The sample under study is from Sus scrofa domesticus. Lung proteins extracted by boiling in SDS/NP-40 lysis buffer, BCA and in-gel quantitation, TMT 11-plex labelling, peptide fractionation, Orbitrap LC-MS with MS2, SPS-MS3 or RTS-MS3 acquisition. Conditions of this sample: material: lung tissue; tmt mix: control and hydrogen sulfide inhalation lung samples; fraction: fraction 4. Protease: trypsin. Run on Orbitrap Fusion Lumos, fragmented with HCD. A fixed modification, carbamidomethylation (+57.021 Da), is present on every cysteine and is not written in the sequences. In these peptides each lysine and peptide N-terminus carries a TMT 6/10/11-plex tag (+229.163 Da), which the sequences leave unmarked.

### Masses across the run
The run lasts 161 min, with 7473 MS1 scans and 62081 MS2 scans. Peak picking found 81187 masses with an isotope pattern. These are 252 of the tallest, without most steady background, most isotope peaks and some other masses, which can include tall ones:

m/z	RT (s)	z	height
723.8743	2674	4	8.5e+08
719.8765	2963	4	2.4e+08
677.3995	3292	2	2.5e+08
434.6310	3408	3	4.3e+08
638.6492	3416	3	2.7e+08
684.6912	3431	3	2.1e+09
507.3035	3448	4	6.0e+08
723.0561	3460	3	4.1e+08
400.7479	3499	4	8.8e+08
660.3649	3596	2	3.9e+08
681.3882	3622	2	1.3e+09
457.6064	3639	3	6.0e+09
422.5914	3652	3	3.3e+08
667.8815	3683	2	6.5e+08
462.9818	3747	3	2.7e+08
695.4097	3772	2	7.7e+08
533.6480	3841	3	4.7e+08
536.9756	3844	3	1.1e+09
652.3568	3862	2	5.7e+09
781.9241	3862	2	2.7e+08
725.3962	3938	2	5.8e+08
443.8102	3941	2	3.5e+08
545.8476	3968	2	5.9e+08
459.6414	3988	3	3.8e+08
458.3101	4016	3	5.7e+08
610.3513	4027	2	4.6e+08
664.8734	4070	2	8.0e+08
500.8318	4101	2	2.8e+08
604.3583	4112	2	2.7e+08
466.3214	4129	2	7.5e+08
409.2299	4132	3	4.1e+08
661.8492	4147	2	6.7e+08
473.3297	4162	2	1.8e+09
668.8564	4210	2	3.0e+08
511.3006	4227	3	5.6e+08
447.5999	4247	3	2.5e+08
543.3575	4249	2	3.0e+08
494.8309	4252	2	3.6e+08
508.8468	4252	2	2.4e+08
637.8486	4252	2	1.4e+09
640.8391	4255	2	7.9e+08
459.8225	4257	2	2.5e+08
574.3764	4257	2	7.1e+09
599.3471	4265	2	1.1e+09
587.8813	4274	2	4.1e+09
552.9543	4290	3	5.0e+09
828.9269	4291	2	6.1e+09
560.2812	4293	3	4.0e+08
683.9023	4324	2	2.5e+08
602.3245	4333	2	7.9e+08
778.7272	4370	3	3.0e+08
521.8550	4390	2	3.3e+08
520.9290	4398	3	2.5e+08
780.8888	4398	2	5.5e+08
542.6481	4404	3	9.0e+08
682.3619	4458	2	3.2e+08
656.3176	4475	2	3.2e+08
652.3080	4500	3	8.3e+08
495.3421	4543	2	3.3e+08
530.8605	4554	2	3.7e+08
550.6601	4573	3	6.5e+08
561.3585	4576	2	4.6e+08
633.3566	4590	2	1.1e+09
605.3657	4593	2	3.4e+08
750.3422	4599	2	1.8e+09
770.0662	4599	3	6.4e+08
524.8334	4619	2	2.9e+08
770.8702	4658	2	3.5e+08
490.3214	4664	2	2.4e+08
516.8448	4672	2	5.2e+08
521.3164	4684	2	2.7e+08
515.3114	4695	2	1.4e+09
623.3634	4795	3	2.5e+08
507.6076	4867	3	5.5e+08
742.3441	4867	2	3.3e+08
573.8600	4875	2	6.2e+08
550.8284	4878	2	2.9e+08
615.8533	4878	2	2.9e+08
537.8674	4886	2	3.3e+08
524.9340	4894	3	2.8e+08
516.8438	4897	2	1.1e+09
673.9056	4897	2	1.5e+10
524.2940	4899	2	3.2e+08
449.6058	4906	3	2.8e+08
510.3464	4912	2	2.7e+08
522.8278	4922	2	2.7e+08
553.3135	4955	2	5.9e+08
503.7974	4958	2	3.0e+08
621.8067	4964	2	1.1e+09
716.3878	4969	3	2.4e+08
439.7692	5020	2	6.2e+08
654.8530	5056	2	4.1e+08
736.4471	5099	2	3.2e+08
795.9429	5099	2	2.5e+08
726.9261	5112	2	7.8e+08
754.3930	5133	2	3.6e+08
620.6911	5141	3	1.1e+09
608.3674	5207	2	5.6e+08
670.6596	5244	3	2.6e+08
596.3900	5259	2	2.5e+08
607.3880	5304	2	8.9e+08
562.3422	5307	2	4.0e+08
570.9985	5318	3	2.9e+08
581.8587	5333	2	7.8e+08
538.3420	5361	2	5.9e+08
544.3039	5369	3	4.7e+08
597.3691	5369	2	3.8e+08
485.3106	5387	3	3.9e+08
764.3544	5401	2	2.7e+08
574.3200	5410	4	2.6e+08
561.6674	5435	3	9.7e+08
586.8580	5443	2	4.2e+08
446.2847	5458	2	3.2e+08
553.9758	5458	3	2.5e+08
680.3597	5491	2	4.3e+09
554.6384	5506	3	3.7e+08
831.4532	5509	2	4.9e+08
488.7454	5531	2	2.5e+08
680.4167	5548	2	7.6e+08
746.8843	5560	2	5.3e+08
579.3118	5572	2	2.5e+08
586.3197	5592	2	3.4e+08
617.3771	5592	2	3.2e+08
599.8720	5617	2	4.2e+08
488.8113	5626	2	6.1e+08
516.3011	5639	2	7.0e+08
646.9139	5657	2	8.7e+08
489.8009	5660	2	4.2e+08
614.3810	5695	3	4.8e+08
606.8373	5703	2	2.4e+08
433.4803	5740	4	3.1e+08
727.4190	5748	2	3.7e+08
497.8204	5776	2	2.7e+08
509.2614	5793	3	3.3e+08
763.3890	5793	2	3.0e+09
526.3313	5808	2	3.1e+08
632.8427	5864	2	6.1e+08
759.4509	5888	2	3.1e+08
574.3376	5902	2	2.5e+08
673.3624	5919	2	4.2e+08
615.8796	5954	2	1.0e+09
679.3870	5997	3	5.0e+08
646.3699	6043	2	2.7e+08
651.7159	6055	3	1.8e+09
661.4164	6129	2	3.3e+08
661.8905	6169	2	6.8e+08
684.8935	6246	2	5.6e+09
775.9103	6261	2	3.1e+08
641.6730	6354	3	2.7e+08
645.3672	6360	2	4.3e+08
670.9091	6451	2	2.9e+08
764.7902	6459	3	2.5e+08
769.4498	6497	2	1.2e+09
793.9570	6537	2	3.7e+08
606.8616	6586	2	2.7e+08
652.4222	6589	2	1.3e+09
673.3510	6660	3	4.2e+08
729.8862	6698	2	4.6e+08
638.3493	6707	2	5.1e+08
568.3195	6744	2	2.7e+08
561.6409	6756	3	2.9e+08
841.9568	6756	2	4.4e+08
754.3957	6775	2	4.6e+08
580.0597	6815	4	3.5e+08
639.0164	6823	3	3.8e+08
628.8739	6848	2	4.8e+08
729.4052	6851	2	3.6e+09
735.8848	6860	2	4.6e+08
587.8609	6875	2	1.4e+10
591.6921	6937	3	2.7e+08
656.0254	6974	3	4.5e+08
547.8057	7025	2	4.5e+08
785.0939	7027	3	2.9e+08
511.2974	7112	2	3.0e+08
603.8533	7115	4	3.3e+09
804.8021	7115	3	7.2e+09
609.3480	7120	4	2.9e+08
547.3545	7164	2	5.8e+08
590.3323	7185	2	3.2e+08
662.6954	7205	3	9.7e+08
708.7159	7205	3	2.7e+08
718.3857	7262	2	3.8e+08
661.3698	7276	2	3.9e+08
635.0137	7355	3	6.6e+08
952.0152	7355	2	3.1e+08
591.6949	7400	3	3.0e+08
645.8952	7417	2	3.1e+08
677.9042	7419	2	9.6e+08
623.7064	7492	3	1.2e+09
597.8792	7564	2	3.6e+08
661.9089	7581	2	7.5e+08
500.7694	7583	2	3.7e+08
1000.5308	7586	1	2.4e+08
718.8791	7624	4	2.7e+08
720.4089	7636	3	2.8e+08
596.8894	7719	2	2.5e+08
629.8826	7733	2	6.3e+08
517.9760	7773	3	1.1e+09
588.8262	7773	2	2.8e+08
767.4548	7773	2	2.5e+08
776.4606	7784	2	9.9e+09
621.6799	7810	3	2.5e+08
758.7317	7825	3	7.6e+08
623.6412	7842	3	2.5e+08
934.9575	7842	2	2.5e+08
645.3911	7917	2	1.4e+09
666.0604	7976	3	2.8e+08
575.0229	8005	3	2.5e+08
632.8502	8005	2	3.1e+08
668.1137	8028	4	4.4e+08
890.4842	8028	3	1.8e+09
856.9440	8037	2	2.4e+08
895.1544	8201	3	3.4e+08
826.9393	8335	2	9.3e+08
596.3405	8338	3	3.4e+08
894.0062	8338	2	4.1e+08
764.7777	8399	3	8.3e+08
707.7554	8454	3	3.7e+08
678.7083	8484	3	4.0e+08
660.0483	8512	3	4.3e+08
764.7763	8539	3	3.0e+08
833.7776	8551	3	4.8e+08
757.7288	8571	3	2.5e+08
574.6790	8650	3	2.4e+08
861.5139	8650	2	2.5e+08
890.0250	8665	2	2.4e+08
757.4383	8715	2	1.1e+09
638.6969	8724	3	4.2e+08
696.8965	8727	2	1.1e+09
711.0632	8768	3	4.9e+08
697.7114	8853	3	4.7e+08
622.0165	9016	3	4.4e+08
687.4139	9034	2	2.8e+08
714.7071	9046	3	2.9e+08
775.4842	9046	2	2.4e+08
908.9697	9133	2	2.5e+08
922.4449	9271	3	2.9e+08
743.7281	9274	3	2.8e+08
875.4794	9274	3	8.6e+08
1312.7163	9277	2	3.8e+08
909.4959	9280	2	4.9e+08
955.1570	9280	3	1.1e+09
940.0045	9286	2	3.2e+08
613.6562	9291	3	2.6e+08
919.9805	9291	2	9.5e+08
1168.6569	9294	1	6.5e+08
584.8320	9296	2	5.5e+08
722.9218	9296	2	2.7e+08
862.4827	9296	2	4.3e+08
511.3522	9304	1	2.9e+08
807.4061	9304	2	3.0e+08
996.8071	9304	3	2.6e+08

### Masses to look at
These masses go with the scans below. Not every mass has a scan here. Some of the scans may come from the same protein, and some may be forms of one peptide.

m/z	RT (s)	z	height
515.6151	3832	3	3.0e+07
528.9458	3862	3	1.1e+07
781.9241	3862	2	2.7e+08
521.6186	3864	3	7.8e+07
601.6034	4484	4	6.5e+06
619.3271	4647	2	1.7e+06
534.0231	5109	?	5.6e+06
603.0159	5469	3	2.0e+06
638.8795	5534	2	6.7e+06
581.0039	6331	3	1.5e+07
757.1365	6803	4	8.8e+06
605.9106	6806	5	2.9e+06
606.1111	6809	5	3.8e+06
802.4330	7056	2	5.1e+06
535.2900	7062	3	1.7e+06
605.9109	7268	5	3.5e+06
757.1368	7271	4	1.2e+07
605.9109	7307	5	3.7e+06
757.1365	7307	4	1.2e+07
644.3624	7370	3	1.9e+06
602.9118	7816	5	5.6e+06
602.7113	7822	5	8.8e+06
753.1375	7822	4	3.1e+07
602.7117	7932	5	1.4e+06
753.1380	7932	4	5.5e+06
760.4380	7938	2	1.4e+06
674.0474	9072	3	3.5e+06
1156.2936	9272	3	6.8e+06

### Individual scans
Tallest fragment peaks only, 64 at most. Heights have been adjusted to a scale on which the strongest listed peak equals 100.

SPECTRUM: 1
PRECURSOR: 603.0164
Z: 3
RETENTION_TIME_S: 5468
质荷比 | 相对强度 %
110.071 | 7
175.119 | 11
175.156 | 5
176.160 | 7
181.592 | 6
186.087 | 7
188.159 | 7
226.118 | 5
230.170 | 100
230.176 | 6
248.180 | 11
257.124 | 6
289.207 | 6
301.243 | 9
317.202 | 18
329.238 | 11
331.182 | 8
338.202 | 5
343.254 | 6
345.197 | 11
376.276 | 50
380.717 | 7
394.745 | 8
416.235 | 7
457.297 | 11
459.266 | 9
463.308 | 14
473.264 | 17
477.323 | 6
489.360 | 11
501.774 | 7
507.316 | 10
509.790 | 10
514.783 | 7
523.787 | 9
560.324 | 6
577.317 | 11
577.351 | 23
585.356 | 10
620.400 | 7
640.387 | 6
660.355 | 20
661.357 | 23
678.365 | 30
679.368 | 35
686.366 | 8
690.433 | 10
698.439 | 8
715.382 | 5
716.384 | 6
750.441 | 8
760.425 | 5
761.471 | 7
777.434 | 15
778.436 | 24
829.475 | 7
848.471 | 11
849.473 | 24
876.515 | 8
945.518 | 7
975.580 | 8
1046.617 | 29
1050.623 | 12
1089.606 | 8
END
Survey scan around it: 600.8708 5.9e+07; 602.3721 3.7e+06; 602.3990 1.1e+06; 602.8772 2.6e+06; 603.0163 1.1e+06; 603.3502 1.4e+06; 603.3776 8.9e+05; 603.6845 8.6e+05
Assigned peaks:
- 230.170: cleaved tag
- 376.276: y1
- 463.308: y2
- 473.264: b6++
- 514.783: b7-H2O++
- 523.787: b7++
- 560.324: y3-NH3
- 577.351: y3
- 686.366: b4-NH3
- 690.433: y4
- 716.384: b11++
- 761.471: y5
- 945.518: b6
Rank 1: RDTTLETALNSK, probability 0.99
From: SWI/SNF related BAF chromatin remodeling complex subunit ATPase 2 (SMARCA2, A0A8D1F394)

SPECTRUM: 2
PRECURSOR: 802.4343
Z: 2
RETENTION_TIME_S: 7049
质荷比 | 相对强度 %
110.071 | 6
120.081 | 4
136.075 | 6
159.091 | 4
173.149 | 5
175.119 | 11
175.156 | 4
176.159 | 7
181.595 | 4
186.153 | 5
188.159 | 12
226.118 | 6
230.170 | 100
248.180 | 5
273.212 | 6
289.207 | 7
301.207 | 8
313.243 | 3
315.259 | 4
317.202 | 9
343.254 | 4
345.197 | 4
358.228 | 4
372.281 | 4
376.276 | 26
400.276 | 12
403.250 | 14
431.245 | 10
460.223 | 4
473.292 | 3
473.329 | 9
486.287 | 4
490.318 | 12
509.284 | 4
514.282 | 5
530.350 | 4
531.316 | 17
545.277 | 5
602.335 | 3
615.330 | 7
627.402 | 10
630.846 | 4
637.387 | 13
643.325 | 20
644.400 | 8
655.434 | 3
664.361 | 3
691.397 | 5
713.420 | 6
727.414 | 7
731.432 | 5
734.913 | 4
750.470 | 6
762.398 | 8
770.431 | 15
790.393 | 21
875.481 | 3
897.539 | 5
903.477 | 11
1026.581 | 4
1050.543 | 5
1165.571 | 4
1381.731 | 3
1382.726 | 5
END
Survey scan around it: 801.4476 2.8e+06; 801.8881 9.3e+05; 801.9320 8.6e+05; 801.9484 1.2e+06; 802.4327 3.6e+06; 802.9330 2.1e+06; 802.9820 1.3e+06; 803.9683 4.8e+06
Assigned peaks:
- 120.081: immonium F
- 230.170: cleaved tag
- 289.207: a1
- 317.202: b1
- 376.276: y1
- 403.250: a2
- 431.245: b2
- 473.292: y2-NH3
- 490.318: y2
- 514.282: b3-CH4SO
- 637.387: y3
- 643.325: b4-CH4SO
- 750.470: y4
- 770.431: parent-CH4SO++
- 790.393: b5-CH4SO
- 897.539: y5
- 903.477: b6-CH4SO
- 1026.581: y6
- 1050.543: b7-CH4SO
Rank 1: SNM(ox)EFLFNK, probability 0.99
From: Dolichyl-diphosphooligosaccharide--protein glycosyltransferase subunit MAGT1 (MAGT1, K7GKA5)

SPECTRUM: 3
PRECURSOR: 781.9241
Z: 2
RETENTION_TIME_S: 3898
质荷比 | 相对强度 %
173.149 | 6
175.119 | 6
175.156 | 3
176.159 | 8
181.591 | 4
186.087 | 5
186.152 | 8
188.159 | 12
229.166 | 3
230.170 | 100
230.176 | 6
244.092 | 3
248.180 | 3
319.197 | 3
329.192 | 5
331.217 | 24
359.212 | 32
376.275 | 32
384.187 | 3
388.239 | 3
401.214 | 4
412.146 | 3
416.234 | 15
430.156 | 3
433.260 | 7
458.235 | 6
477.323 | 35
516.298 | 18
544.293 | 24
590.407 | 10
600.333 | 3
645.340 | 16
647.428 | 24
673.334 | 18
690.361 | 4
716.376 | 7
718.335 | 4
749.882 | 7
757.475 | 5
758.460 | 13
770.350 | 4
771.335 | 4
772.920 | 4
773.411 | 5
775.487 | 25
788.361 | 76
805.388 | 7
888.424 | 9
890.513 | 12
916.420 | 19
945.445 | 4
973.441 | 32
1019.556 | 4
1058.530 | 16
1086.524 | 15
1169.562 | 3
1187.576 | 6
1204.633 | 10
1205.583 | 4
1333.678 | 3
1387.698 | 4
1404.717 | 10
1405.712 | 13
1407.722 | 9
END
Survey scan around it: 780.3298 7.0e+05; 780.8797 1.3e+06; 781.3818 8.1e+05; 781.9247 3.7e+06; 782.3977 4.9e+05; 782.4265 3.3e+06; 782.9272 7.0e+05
Assigned peaks:
- 186.087: int(GQ)
- 230.170: cleaved tag
- 244.092: int(DQ)
- 331.217: a1
- 359.212: b1
- 376.275: y1
- 388.239: a2
- 416.234: b2
- 430.156: int(GQED)
- 477.323: y2
- 516.298: a3
- 544.293: b3
- 590.407: y3
- 645.340: a4
- 647.428: y4
- 673.334: b4
- 757.475: y5-H2O
- 758.460: y5-NH3
- 770.350: b5-H2O
- 771.335: b5-NH3
- 772.920: parent-H2O++
- 773.411: parent-NH3++
- 775.487: y5
- 788.361: b5
- 888.424: a6
- 890.513: y6
- 916.420: b6
- 945.445: a7
- 973.441: b7
- 1019.556: y7
- 1058.530: a8
- 1086.524: b8
- 1169.562: b9-H2O
- 1187.576: b9
- 1204.633: y9
Rank 1: EGQEDQGLTK, probability 0.99
From: Polypyrimidine tract-binding protein 1 (PTBP1, Q29099)

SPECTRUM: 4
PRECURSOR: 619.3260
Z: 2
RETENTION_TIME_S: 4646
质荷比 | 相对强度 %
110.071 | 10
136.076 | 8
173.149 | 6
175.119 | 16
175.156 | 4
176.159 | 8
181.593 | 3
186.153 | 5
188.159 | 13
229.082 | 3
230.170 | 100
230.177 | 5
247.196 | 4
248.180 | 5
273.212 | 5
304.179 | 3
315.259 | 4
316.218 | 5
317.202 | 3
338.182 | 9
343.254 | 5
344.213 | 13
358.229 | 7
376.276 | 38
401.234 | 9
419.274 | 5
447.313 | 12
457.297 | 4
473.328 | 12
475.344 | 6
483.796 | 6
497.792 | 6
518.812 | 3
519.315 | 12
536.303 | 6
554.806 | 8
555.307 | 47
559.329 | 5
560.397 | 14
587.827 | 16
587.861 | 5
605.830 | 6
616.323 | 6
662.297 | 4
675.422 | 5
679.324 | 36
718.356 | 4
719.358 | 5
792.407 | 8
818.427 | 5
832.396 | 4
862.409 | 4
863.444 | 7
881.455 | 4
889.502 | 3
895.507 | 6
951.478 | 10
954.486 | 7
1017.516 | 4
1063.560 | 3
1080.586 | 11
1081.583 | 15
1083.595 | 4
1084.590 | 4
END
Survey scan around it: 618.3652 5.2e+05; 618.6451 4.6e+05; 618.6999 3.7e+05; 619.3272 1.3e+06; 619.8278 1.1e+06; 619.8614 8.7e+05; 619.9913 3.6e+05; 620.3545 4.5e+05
Assigned peaks: none
Rank 1: none found
A peptide near this m/z would explain some peaks: NGYDLAK, 2+, precursor 619.86. Ions: y1 376.276, b2 401.234, y2 447.313, y3 560.397, y4 675.422, b4 679.324, b5 792.407, b6 863.444, y6 895.507

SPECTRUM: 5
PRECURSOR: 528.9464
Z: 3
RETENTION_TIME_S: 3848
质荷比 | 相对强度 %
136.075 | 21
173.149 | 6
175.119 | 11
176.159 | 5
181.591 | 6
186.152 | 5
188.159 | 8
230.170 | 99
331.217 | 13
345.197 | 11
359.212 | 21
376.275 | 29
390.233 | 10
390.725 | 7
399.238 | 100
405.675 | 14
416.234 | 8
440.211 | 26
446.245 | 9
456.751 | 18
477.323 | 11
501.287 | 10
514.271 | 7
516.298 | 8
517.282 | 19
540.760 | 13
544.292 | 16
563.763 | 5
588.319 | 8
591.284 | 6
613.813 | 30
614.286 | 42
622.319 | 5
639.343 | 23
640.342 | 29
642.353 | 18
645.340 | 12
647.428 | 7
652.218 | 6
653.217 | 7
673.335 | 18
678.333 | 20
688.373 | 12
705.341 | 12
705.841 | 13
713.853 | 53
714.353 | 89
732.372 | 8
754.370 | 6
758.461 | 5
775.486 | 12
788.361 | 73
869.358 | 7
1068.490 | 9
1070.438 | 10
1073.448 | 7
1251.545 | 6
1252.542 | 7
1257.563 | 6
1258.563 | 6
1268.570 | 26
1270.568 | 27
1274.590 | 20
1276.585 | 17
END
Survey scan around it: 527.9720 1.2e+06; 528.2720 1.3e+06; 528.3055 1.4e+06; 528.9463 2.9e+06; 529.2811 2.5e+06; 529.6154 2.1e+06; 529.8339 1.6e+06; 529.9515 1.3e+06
Relative to scan 3, this peptide measures about 21.98 Da heavier. Shared peaks include scan 3's b1, b2, b3, b4, y1, y2, y4 and y5.
Assigned peaks:
- 230.170: cleaved tag
- 331.217: a1
- 359.212: b1
- 376.275: y1
- 416.234: b2
- 456.751: y6++
- 477.323: y2
- 516.298: a3
- 544.292: b3
- 613.813: y9++
- 645.340: a4
- 647.428: y4
- 673.335: b4
- 758.461: y5-NH3
- 775.486: y5
Rank 1: EGQEDQGLTK and a sodium ion in place of a proton (+21.982 Da), position not fixed by the fragments, probability 0.90
From: Polypyrimidine tract-binding protein 1 (PTBP1, Q29099)

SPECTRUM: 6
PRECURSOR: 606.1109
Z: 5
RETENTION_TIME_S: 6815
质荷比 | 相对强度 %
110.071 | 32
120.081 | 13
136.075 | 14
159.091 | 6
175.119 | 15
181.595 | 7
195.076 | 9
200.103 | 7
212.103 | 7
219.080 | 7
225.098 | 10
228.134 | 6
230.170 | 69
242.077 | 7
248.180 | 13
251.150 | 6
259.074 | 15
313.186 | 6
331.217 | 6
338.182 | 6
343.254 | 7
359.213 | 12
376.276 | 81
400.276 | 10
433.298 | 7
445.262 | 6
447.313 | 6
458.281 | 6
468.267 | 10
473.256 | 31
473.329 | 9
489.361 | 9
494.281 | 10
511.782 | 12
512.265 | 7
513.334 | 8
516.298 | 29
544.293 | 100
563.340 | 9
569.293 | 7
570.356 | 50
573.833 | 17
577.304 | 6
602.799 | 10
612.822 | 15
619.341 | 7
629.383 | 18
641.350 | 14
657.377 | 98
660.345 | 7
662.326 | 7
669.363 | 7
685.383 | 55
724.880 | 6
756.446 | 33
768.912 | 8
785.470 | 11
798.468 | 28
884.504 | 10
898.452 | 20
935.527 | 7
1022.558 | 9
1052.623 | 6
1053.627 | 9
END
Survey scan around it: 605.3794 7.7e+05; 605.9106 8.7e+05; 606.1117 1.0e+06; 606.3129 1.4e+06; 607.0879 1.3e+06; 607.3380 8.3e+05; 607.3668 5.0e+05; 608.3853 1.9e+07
Assigned peaks:
- 110.071: immonium H
- 200.103: int(QA)
- 219.080: int(M(ox)A)
- 225.098: int(SH)
- 228.134: int(VQ)
- 230.170: cleaved tag
- 251.150: int(HL)
- 313.186: int(AQL)
- 331.217: a1
- 338.182: int(SHL)
- 359.213: b1
- 376.276: y1
- 445.262: a2
- 468.267: y6++
- 473.256: b2
- 511.782: y7++
- 513.334: y2
- 516.298: a3
- 544.293: b3
- 570.356: y3
- 577.304: y8++
- 612.822: y9++
- 629.383: a4
- 657.377: b4
- 669.363: y10++
- 685.383: y4
- 724.880: y11-NH3++
- 756.446: b5
- 768.912: y12++
- 798.468: y5
- 884.504: b6
- 935.527: y6
- 1022.558: y7
Rank 1: ENALVQM(ox)ADGSQAQLAMSHLN(deam)GHK isolated at M+1, probability 0.90
From: Polypyrimidine tract-binding protein 1 (PTBP1, Q29099)

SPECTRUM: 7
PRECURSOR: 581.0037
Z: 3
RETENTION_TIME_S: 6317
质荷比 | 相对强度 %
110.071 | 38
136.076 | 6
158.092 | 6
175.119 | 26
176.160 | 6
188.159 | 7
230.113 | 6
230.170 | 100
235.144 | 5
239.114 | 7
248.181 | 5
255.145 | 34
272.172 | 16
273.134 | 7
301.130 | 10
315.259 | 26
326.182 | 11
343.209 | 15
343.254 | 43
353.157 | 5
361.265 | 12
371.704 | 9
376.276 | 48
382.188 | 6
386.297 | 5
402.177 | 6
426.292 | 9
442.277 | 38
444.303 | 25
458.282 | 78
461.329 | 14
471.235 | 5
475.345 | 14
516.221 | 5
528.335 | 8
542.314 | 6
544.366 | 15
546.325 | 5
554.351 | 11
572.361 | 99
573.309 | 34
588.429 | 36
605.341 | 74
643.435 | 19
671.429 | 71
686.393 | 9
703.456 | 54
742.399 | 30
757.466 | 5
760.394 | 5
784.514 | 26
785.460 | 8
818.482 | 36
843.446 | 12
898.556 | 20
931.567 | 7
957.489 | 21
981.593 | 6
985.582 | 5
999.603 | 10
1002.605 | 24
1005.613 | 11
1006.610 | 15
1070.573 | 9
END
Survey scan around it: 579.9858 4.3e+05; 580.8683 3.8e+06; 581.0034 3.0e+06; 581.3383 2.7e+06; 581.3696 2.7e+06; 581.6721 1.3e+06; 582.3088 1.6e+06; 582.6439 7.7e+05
Assigned peaks:
- 110.071: immonium H
- 136.076: immonium Y
- 158.092: y1-NH3
- 175.119: y1
- 230.113: int(TQ)
- 230.170: cleaved tag
- 239.114: int(TH)
- 255.145: y2-NH3
- 272.172: y2
- 273.134: int(HY-CO)
- 301.130: int(HY)
- 315.259: a1
- 326.182: y3-NH3
- 343.209: y3
- 343.254: b1
- 353.157: int(NTH)
- 371.704: y6++
- 402.177: int(THY)
- 426.292: b2-H2O
- 442.277: y4
- 444.303: b2
- 471.235: int(HYVA)
- 516.221: int(NTHY)
- 544.366: a3
- 554.351: b3-H2O
- 572.361: b3
- 605.341: y5
- 643.435: a4
- 671.429: b4
- 742.399: y6
- 784.514: b5
- 843.446: y7
- 898.556: b6
- 957.489: y8
- 981.593: b7-H2O
- 999.603: b7
- 1070.573: y9
Rank 1: LTQVLNTHYVAPR, probability 0.99
From: SWI/SNF related BAF chromatin remodeling complex subunit ATPase 2 (SMARCA2, A0A8D1F394)

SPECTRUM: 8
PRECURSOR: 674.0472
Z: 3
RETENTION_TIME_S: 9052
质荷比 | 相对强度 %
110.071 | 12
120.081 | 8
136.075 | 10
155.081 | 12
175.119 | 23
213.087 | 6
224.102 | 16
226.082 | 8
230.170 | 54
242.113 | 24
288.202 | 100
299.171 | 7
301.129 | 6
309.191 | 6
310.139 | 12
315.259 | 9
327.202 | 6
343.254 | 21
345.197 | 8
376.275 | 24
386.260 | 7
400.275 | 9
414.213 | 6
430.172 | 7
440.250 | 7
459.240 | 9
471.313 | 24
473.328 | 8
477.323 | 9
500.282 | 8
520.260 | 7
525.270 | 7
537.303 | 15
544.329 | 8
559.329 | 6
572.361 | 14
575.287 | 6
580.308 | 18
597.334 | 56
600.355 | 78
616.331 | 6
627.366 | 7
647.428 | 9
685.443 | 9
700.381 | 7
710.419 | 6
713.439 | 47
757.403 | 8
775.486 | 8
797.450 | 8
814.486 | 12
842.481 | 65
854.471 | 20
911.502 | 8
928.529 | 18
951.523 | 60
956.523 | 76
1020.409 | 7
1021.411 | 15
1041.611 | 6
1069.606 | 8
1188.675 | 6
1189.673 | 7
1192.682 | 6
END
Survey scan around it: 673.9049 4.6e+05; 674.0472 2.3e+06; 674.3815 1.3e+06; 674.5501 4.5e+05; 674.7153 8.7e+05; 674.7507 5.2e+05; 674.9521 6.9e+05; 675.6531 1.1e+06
Assigned peaks:
- 155.081: int(PG)
- 175.119: y1
- 213.087: int(PD)
- 224.102: int(PGS-H2O)
- 230.170: cleaved tag
- 242.113: int(PGS)
- 288.202: y2
- 299.171: y5++
- 310.139: int(PPD)
- 315.259: a1
- 343.254: b1
- 471.313: b2
- 500.282: y4
- 572.361: a3
- 580.308: y5-NH3
- 597.334: y5
- 600.355: b3
- 685.443: a4
- 710.419: y6
- 713.439: b4
- 797.450: y7
- 814.486: a5
- 842.481: b5
- 854.471: y8
- 928.529: a6
- 951.523: y9
- 956.523: b6
- 1041.611: a7
- 1069.606: b7
Rank 1: IQELENLPGSLPPDLR, probability 0.99
From: SWI/SNF related BAF chromatin remodeling complex subunit ATPase 2 (SMARCA2, A0A8D1F394)

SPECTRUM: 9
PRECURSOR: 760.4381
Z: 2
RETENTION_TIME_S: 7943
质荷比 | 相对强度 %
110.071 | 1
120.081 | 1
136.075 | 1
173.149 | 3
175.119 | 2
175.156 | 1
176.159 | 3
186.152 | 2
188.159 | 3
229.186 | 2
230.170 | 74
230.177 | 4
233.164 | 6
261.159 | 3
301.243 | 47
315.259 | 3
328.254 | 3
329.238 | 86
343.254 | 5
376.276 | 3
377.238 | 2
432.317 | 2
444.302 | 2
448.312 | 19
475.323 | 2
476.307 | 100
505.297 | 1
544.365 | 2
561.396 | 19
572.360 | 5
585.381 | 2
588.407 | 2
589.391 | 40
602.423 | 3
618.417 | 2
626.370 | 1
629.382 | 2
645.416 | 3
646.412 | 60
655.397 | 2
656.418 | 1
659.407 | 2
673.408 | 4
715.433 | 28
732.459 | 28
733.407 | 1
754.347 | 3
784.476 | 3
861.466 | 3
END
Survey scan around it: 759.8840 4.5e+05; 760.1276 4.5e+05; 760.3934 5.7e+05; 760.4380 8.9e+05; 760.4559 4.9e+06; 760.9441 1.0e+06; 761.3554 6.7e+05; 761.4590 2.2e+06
Assigned peaks:
- 120.081: immonium F
- 230.170: cleaved tag
- 376.276: y1
- 377.238: b1
- 659.407: y3
- 733.407: b4
- 861.466: b6
Rank 1: FLQDGAPWK, probability 0.60
From: NADH dehydrogenase [ubiquinone] 1 beta subcomplex subunit 6 (NDUFB6, Q29259), if the peptide is right

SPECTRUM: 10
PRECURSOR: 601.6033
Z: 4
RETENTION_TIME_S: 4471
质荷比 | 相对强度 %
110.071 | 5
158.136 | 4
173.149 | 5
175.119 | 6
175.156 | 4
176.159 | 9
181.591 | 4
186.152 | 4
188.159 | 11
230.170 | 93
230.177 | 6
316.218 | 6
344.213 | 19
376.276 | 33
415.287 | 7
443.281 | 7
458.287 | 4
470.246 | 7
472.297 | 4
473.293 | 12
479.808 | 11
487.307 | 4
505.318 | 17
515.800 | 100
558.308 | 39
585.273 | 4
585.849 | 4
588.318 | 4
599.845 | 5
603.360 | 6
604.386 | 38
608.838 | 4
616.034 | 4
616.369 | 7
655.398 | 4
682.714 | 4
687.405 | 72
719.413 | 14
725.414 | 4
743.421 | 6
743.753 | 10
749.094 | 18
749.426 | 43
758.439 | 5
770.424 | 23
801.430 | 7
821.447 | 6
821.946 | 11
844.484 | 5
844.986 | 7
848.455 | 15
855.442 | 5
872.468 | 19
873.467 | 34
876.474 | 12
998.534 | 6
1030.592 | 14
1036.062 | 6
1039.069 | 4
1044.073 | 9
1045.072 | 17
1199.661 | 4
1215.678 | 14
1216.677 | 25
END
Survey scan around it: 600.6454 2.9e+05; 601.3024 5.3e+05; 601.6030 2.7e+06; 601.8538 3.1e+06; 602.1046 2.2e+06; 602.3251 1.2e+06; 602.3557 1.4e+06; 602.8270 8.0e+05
Assigned peaks:
- 230.170: cleaved tag
- 316.218: a1
- 344.213: b1
- 376.276: y1
- 415.287: a2
- 443.281: b2
- 458.287: b4++
- 473.293: int(DK)
- 487.307: y2-H2O
- 505.318: y2
- 515.800: b5++
- 558.308: b3
- 588.318: int(DKD)
- 599.845: b7++
- 603.360: y6++
- 604.386: y3
- 616.034: y10+++
- 616.369: y10+++ M+1
- 655.398: int(PAKE)
- 687.405: y8++
- 719.413: y4
- 770.424: int(PAKED)
- 848.455: y5
- 1030.592: b5
Rank 1: NVDKDPAKEDVEK, probability 0.99
From: SWI/SNF related BAF chromatin remodeling complex subunit ATPase 2 (SMARCA2, A0A8D1F394)

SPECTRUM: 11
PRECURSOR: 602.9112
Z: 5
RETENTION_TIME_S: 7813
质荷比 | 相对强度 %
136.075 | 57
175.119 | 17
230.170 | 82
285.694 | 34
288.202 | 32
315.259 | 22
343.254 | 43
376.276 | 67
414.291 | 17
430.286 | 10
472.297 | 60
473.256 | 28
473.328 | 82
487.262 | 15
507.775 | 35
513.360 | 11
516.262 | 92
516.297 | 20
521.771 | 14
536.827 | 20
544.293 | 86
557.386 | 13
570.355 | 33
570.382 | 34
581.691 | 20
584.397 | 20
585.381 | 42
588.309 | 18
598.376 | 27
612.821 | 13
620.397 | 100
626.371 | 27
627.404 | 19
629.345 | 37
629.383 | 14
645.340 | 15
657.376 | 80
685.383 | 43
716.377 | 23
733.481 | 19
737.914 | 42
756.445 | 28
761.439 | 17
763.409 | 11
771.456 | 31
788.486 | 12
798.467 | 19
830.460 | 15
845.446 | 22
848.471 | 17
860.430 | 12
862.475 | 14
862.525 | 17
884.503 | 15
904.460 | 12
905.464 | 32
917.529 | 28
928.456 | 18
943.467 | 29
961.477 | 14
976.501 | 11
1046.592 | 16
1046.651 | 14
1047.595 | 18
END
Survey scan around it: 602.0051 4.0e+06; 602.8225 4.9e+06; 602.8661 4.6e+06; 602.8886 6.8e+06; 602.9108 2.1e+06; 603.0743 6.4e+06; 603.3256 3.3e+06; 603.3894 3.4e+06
Assigned peaks:
- 230.170: cleaved tag
- 376.276: y1
- 473.256: b2
- 516.297: a3
- 544.293: b3
- 570.355: y3
- 612.821: y9++
- 629.383: a4
- 657.376: b4
- 685.383: y4
- 756.445: b5
- 798.467: y5
- 884.503: b6
Rank 1: ENALVQMADGSQAQLAMSHLN(deam)GHK isolated at M+1, probability 0.80
From: Polypyrimidine tract-binding protein 1 (PTBP1, Q29099), if the peptide is right

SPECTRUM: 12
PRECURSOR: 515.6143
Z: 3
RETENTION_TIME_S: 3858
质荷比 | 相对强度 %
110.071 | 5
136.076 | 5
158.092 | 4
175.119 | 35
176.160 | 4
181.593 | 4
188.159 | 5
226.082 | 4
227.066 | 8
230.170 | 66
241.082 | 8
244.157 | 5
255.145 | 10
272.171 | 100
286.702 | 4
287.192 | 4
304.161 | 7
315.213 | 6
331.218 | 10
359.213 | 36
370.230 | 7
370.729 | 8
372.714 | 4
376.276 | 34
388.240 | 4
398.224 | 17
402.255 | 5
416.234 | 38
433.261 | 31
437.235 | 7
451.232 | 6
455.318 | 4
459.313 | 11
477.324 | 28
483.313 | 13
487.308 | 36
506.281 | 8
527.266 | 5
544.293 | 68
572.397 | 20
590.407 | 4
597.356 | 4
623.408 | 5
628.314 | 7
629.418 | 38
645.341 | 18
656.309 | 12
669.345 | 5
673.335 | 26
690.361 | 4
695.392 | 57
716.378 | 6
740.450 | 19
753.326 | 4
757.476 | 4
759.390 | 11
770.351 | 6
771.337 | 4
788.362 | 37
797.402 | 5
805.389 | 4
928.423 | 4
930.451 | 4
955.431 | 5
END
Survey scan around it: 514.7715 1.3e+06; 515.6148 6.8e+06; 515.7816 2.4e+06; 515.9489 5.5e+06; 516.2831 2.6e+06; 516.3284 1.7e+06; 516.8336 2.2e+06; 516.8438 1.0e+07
Assigned peaks: none
Rank 1: no reliable match

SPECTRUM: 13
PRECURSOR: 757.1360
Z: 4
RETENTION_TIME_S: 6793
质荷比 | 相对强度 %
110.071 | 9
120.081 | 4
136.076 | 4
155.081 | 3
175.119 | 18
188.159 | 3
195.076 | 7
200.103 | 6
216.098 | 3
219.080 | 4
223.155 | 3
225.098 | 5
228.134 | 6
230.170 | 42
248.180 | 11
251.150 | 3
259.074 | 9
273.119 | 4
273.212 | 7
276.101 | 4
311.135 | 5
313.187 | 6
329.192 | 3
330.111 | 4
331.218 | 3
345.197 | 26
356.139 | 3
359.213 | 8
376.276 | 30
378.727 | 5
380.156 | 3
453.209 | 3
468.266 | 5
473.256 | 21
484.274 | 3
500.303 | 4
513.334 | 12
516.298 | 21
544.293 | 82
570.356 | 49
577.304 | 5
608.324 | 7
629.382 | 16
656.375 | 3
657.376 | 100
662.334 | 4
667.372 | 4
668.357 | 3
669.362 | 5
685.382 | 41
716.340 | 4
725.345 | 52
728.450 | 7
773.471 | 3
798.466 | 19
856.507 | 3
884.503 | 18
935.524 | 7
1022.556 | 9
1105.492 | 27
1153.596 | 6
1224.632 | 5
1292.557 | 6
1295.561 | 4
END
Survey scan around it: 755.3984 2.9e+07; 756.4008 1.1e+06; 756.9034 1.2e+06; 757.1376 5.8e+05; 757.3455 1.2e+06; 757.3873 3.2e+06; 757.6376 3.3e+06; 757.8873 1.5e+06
Assigned peaks:
- 110.071: immonium H
- 200.103: int(QA)
- 216.098: int(SQ)
- 219.080: int(M(ox)A)
- 223.155: int(HL-CO)
- 225.098: int(SH)
- 228.134: int(VQ)
- 230.170: cleaved tag
- 251.150: int(HL)
- 273.119: int(GSQ)
- 276.101: int(QM(ox))
- 313.187: int(AQL)
- 331.218: a1
- 356.139: int(MSH)
- 359.213: b1
- 376.276: y1
- 453.209: int(SHLN(deam))
- 468.266: y6++
- 473.256: b2
- 513.334: y2
- 516.298: a3
- 544.293: b3
- 570.356: y3
- 577.304: y8++
- 629.382: a4
- 657.376: b4
- 667.372: y4-H2O
- 668.357: y4-NH3
- 669.362: y10++
- 685.382: y4
- 798.466: y5
- 856.507: a6
- 884.503: b6
- 935.524: y6
- 1022.556: y7
- 1153.596: y8
- 1224.632: y9
Rank 1: ENALVQM(ox)ADGSQAQLAMSHLN(deam)GHK, probability 0.99
From: Polypyrimidine tract-binding protein 1 (PTBP1, Q29099)

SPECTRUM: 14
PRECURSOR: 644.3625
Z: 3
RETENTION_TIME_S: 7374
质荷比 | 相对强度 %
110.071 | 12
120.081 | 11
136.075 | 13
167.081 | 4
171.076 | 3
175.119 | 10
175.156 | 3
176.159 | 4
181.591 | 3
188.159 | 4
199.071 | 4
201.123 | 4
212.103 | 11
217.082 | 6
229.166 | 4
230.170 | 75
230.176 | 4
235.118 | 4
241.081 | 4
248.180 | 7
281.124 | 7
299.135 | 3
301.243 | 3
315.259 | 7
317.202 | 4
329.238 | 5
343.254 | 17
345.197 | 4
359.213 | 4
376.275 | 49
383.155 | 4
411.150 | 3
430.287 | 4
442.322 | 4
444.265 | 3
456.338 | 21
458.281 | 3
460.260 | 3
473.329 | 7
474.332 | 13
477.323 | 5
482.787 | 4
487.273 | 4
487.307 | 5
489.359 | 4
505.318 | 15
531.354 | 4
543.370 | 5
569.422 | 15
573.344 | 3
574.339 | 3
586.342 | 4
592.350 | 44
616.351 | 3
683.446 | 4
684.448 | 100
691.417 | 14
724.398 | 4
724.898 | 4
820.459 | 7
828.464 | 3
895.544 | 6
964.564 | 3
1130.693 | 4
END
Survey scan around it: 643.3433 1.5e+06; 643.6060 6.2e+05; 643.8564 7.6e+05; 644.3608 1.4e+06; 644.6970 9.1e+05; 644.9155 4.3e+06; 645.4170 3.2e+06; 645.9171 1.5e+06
Assigned peaks:
- 199.071: int(SE-H2O)
- 212.103: int(PN)
- 217.082: int(SE)
- 230.170: cleaved tag
- 281.124: int(PNS-H2O)
- 299.135: int(PNS)
- 315.259: a1
- 343.254: b1
- 376.275: y1
- 456.338: b2
- 487.307: y2-H2O
- 505.318: y2
- 569.422: b3
- 574.339: y3-H2O
- 592.350: y3
- 684.448: b4
- 691.417: y4
- 820.459: y5
- 895.544: b6
- 964.564: b7-H2O
Rank 1: ILLDPNSEEVSEK, probability 0.99
From: SWI/SNF related BAF chromatin remodeling complex subunit ATPase 2 (SMARCA2, A0A8D1F394)

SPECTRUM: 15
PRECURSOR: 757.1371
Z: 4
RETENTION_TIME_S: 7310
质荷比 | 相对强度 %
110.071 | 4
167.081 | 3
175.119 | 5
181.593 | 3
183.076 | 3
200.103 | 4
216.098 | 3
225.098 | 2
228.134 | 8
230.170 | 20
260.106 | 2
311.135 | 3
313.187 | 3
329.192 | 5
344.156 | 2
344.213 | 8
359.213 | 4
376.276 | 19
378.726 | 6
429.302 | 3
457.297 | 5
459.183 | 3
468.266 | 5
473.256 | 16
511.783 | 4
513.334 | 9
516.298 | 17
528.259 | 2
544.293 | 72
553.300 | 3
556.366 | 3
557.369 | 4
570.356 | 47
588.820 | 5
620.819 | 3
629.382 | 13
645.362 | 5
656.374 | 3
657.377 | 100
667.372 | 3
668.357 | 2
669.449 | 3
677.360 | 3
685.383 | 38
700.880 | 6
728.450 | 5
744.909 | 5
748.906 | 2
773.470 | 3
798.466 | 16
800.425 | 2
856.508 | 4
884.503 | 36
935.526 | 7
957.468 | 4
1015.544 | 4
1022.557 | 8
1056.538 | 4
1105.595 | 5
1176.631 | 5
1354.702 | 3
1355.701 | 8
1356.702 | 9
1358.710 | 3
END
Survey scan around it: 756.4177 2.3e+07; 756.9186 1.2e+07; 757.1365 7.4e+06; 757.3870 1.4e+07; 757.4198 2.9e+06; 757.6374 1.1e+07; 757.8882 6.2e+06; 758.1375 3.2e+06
Same precursor as scan 13, but 9 min later. A modification may sit on another residue here, which would move the fragments between the two sites. The peaks in common include scan 13's y1, y2, y3, y4, y5, y6, y6++ and y7.
Assigned peaks:
- 110.071: immonium H
- 200.103: int(QA)
- 216.098: int(SQ)
- 225.098: int(SH)
- 228.134: int(VQ)
- 230.170: cleaved tag
- 260.106: int(QM)
- 313.187: int(AQL)
- 344.156: int(GSQA)
- 359.213: b1
- 376.276: y1
- 468.266: y6++
- 473.256: b2
- 511.783: y7++
- 513.334: y2
- 516.298: a3
- 544.293: b3
- 570.356: y3
- 588.820: y9-CH4SO++
- 620.819: y9++
- 629.382: a4
- 645.362: y10-CH4SO++
- 657.377: b4
- 667.372: y4-H2O
- 668.357: y4-NH3
- 677.360: y10++
- 685.383: y4
- 798.466: y5
- 856.508: a6
- 884.503: b6
- 935.526: y6
- 1015.544: b7
- 1022.557: y7
- 1105.595: y8-CH4SO
- 1176.631: y9-CH4SO
Rank 1: ENALVQMADGSQAQLAM(ox)SHLN(deam)GHK, probability 0.99
From: Polypyrimidine tract-binding protein 1 (PTBP1, Q29099)

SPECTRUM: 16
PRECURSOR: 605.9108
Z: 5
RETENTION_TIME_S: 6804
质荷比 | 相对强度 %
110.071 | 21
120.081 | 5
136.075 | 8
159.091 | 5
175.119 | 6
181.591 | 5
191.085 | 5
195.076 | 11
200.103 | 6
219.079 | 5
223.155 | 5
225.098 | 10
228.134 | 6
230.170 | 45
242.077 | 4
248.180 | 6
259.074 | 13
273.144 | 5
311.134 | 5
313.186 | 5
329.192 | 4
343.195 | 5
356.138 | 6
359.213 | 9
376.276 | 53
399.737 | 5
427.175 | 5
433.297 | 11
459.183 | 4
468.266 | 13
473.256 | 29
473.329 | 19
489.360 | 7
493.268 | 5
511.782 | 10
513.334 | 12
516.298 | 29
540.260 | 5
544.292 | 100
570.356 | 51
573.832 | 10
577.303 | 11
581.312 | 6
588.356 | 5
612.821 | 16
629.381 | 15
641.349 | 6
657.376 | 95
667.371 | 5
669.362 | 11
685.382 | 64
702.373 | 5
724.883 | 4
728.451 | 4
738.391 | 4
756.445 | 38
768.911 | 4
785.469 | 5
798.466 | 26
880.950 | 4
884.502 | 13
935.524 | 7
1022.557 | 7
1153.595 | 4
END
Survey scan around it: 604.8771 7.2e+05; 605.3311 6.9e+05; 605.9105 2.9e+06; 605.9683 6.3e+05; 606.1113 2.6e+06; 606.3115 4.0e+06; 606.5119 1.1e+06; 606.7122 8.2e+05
The same neutral mass as scan 15, in a different charge state, but 8 min earlier. A modification may sit on another residue here, which would move the fragments between the two sites. The peaks in common include scan 15's y2, y3, y4, y5, y6, y6++, y7 and y7++.
Assigned peaks:
- 110.071: immonium H
- 191.085: int(M(ox)A-CO)
- 200.103: int(QA)
- 219.079: int(M(ox)A)
- 225.098: int(SH)
- 228.134: int(VQ)
- 230.170: cleaved tag
- 313.186: int(AQL)
- 343.195: y4++
- 356.138: int(MSH)
- 359.213: b1
- 376.276: y1
- 399.737: y5++
- 427.175: int(AMSH)
- 468.266: y6++
- 473.256: b2
- 511.782: y7++
- 513.334: y2
- 516.298: a3
- 544.292: b3
- 570.356: y3
- 577.303: y8++
- 612.821: y9++
- 629.381: a4
- 657.376: b4
- 667.371: y4-H2O
- 669.362: y10++
- 685.382: y4
- 724.883: y11-NH3++
- 728.451: a5
- 756.445: b5
- 768.911: y12++
- 798.466: y5
- 884.502: b6
- 935.524: y6
- 1022.557: y7
- 1153.595: y8
Rank 1: ENALVQM(ox)ADGSQAQLAMSHLN(deam)GHK, probability 0.99
From: Polypyrimidine tract-binding protein 1 (PTBP1, Q29099)

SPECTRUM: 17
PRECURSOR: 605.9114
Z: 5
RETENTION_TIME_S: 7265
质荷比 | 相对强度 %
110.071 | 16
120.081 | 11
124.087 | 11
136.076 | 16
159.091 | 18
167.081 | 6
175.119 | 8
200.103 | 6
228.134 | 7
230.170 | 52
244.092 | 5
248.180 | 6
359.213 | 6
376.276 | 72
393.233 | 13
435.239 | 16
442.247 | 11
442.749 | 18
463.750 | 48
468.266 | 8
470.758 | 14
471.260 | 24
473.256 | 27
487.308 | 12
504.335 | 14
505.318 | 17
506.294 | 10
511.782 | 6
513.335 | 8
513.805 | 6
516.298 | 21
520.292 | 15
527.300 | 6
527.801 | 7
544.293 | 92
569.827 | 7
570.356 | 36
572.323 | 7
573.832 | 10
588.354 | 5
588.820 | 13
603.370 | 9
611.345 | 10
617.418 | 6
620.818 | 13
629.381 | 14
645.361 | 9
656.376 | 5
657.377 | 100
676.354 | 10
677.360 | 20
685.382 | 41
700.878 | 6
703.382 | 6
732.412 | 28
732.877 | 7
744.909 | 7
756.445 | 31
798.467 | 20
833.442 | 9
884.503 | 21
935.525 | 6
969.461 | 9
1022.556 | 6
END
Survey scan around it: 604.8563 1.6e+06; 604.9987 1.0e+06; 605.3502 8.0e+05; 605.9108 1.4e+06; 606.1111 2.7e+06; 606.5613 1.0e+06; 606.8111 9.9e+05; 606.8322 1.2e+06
Same neutral mass as scan 15, at another charge. The peaks in common include scan 15's y4, y5, y6, y6++, y7, y7++, y9++ and y10++.
Assigned peaks:
- 110.071: immonium H
- 200.103: int(QA)
- 228.134: int(VQ)
- 230.170: cleaved tag
- 244.092: int(ADG)
- 359.213: b1
- 376.276: y1
- 468.266: y6++
- 473.256: b2
- 511.782: y7++
- 513.335: y2
- 516.298: a3
- 544.293: b3
- 570.356: y3
- 588.820: y9-CH4SO++
- 620.818: y9++
- 629.381: a4
- 645.361: y10-CH4SO++
- 657.377: b4
- 677.360: y10++
- 685.382: y4
- 732.877: y11-NH3++
- 756.445: b5
- 798.467: y5
- 884.503: b6
- 935.525: y6
- 1022.556: y7
Rank 1: ENALVQMADGSQAQLAM(ox)SHLN(deam)GHK, probability 0.98
From: Polypyrimidine tract-binding protein 1 (PTBP1, Q29099)

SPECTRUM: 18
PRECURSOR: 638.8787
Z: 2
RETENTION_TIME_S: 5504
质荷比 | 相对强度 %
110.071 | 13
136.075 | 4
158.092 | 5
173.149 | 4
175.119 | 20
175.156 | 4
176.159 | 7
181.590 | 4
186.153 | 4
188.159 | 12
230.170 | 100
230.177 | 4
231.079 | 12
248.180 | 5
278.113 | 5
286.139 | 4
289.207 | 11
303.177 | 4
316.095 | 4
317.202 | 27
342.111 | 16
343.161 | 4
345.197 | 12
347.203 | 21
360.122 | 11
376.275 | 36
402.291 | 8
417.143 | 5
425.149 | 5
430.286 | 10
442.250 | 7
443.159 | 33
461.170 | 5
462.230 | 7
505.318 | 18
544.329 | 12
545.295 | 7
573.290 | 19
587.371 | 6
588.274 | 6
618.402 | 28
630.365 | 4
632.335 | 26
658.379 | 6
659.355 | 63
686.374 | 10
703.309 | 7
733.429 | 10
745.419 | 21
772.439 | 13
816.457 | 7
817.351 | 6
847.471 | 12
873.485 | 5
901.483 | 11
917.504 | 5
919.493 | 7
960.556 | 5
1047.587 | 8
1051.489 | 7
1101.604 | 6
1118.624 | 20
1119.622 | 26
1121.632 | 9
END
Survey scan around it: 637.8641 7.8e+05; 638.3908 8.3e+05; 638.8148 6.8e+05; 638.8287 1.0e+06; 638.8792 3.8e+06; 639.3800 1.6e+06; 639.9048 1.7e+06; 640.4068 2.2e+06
Assigned peaks:
- 230.170: cleaved tag
- 289.207: a1
- 317.202: b1
- 343.161: int(LND)
- 376.275: y1
- 402.291: a2
- 430.286: b2
- 505.318: y2
- 544.329: b3
- 618.402: y3
- 630.365: parent-NH3++
- 659.355: b4
- 733.429: y4
- 772.439: b5
- 847.471: y5
- 873.485: a6
- 901.483: b6
- 960.556: y6
Rank 1: SLNDLEK, probability 0.99
From: a variant or close relative of SWI/SNF related BAF chromatin remodeling complex subunit ATPase 2 (SMARCA2, A0A8D1F394)

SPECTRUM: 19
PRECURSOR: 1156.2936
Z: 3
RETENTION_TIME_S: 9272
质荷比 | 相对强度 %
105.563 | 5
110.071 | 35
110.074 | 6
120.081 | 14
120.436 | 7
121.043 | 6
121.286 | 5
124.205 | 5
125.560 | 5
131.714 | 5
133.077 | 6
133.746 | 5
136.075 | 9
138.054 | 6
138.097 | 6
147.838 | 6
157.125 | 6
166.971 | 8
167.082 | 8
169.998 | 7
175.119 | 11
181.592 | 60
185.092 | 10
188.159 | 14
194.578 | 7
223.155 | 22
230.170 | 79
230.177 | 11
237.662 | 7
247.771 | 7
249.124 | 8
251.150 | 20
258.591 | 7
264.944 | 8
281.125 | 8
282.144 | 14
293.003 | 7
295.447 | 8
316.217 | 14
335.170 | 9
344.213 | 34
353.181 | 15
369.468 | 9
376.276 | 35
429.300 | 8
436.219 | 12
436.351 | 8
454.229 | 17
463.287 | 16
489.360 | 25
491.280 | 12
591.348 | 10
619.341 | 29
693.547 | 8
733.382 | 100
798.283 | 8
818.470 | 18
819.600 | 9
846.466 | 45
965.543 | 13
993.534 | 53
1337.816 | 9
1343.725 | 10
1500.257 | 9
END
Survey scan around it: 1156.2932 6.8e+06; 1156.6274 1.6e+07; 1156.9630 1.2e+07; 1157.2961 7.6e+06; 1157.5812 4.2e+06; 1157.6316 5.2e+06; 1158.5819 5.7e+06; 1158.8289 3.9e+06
Assigned peaks:
- 110.071: immonium H
- 120.081: immonium F
- 167.082: int(PS-H2O)
- 185.092: int(PS)
- 223.155: int(LH-CO)
- 230.170: cleaved tag
- 251.150: int(LH)
- 282.144: int(PPS)
- 316.217: a1
- 344.213: b1
- 353.181: int(PPSA)
- 376.276: y1
- 454.229: int(PPSAT)
- 463.287: a2
- 489.360: y2
- 491.280: b2
- 591.348: a3
- 619.341: b3
- 733.382: b4
- 818.470: a5
- 846.466: b5
- 965.543: a6
- 993.534: b6
- 1343.725: y10
Rank 1: NFQNIFPPSATLHLSNIPPSISEEDLK, probability 0.90
From: Polypyrimidine tract-binding protein 1 (PTBP1, Q29099)

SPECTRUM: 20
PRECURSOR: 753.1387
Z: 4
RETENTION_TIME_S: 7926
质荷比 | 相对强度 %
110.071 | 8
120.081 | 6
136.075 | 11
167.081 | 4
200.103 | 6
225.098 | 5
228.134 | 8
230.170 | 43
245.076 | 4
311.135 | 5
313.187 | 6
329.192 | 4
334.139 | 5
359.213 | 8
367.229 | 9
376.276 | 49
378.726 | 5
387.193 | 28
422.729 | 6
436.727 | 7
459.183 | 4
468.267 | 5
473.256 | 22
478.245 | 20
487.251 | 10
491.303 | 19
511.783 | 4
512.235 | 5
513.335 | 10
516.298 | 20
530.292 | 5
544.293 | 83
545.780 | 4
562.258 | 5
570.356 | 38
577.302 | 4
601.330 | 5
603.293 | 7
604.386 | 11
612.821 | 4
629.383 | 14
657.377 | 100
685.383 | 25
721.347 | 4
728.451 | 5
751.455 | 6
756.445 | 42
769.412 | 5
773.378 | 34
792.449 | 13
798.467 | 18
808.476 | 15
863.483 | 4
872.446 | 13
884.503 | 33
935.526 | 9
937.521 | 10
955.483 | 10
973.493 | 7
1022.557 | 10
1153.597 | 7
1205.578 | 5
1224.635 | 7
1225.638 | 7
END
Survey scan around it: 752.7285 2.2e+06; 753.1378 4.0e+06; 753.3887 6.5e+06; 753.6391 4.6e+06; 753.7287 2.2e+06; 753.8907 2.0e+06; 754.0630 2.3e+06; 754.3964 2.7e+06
Against scan 13, the neutral mass is about 15.99 Da lighter. Recurring here: that scan's y4, y5, y6, y6++, y7, y8, y8++ and y9.
Assigned peaks:
- 110.071: immonium H
- 200.103: int(QA)
- 225.098: int(SH)
- 228.134: int(VQ)
- 230.170: cleaved tag
- 313.187: int(AQL)
- 359.213: b1
- 376.276: y1
- 468.267: y6++
- 473.256: b2
- 511.783: y7++
- 513.335: y2
- 516.298: a3
- 544.293: b3
- 570.356: y3
- 577.302: y8++
- 612.821: y9++
- 629.383: a4
- 657.377: b4
- 685.383: y4
- 728.451: a5
- 756.445: b5
- 798.467: y5
- 884.503: b6
- 935.526: y6
- 1022.557: y7
- 1153.597: y8
- 1224.635: y9
- 1225.638: y9 M+1
Rank 1: ENALVQMADGSQAQLAMSHLN(deam)GHK, probability 0.99
From: Polypyrimidine tract-binding protein 1 (PTBP1, Q29099)

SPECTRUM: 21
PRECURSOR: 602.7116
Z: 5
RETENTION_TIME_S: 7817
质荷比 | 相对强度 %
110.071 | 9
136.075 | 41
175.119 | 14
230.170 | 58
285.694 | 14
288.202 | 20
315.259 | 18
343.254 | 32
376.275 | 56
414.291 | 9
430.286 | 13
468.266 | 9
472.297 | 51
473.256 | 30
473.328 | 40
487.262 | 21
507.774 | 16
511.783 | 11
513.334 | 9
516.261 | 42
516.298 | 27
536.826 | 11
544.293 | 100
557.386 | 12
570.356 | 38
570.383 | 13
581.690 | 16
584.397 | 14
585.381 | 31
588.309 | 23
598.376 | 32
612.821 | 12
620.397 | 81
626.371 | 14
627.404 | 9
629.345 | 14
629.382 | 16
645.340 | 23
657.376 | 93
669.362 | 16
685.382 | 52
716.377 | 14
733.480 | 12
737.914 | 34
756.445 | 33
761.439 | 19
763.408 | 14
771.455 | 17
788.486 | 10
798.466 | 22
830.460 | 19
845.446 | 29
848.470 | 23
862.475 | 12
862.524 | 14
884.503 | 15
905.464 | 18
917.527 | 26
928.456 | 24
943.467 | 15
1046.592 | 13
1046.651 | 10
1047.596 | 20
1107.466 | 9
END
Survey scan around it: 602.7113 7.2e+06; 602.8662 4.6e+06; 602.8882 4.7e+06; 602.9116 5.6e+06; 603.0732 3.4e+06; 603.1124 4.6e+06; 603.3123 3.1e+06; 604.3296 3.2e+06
The same neutral mass as scan 20, at another charge, but 2 min earlier. The peaks in common include scan 20's y1, y2, y3, y4, y5, y6++, y7++ and y9++.
Assigned peaks:
- 110.071: immonium H
- 230.170: cleaved tag
- 376.275: y1
- 468.266: y6++
- 473.256: b2
- 511.783: y7++
- 513.334: y2
- 516.298: a3
- 544.293: b3
- 570.356: y3
- 612.821: y9++
- 629.382: a4
- 657.376: b4
- 669.362: y10++
- 685.382: y4
- 756.445: b5
- 798.466: y5
- 884.503: b6
Rank 1: ENALVQMADGSQAQLAMSHLN(deam)GHK, probability 0.99
From: Polypyrimidine tract-binding protein 1 (PTBP1, Q29099)

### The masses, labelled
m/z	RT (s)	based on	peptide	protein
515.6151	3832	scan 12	not assigned	-
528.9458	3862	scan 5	EGQEDQGLTK + a sodium ion in place of a proton (+21.982 Da) (site open)	PTBP1
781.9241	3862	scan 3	EGQEDQGLTK	PTBP1
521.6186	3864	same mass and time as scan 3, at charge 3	EGQEDQGLTK	PTBP1
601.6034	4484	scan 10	NVDKDPAKEDVEK	SMARCA2
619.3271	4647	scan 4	not assigned	-
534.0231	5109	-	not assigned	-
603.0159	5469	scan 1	RDTTLETALNSK	SMARCA2
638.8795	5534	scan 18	SLNDLEK	a variant or close relative of SMARCA2
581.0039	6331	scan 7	LTQVLNTHYVAPR	SMARCA2
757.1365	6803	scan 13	ENALVQM(ox)ADGSQAQLAMSHLN(deam)GHK	PTBP1
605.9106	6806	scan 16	ENALVQM(ox)ADGSQAQLAMSHLN(deam)GHK	PTBP1
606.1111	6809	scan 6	ENALVQM(ox)ADGSQAQLAMSHLN(deam)GHK isolated at M+1	PTBP1
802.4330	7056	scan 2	SNM(ox)EFLFNK	MAGT1
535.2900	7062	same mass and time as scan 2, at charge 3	SNM(ox)EFLFNK	MAGT1
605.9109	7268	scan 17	ENALVQMADGSQAQLAM(ox)SHLN(deam)GHK	PTBP1
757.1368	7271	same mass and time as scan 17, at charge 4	ENALVQMADGSQAQLAM(ox)SHLN(deam)GHK	PTBP1
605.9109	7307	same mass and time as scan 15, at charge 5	ENALVQMADGSQAQLAM(ox)SHLN(deam)GHK	PTBP1
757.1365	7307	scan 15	ENALVQMADGSQAQLAM(ox)SHLN(deam)GHK	PTBP1
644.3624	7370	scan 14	ILLDPNSEEVSEK	SMARCA2
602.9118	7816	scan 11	ENALVQMADGSQAQLAMSHLN(deam)GHK isolated at M+1 (uncertain)	PTBP1, if the peptide is right
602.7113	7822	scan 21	ENALVQMADGSQAQLAMSHLN(deam)GHK	PTBP1
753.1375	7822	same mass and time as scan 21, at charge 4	ENALVQMADGSQAQLAMSHLN(deam)GHK	PTBP1
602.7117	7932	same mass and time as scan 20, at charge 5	ENALVQMADGSQAQLAMSHLN(deam)GHK	PTBP1
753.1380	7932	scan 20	ENALVQMADGSQAQLAMSHLN(deam)GHK	PTBP1
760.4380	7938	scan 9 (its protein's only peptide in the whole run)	FLQDGAPWK (uncertain)	NDUFB6, if the peptide is right (rests on one peptide)
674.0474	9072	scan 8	IQELENLPGSLPPDLR	SMARCA2
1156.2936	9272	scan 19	NFQNIFPPSATLHLSNIPPSISEEDLK	PTBP1

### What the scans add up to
- Scans 1, 7, 8, 10, 14 and 18: 6 peptides of SWI/SNF related BAF chromatin remodeling complex subunit ATPase 2 (SMARCA2, A0A8D1F394) or of its close relatives.
- Scans 3, 5, 6, 13, 15, 16, 17, 19, 20 and 21: 3 peptides of Polypyrimidine tract-binding protein 1 (PTBP1, Q29099). These scans cover residues 401-424, 445-454 and 471-497 of its 557 residues. Scan 11 may belong here too.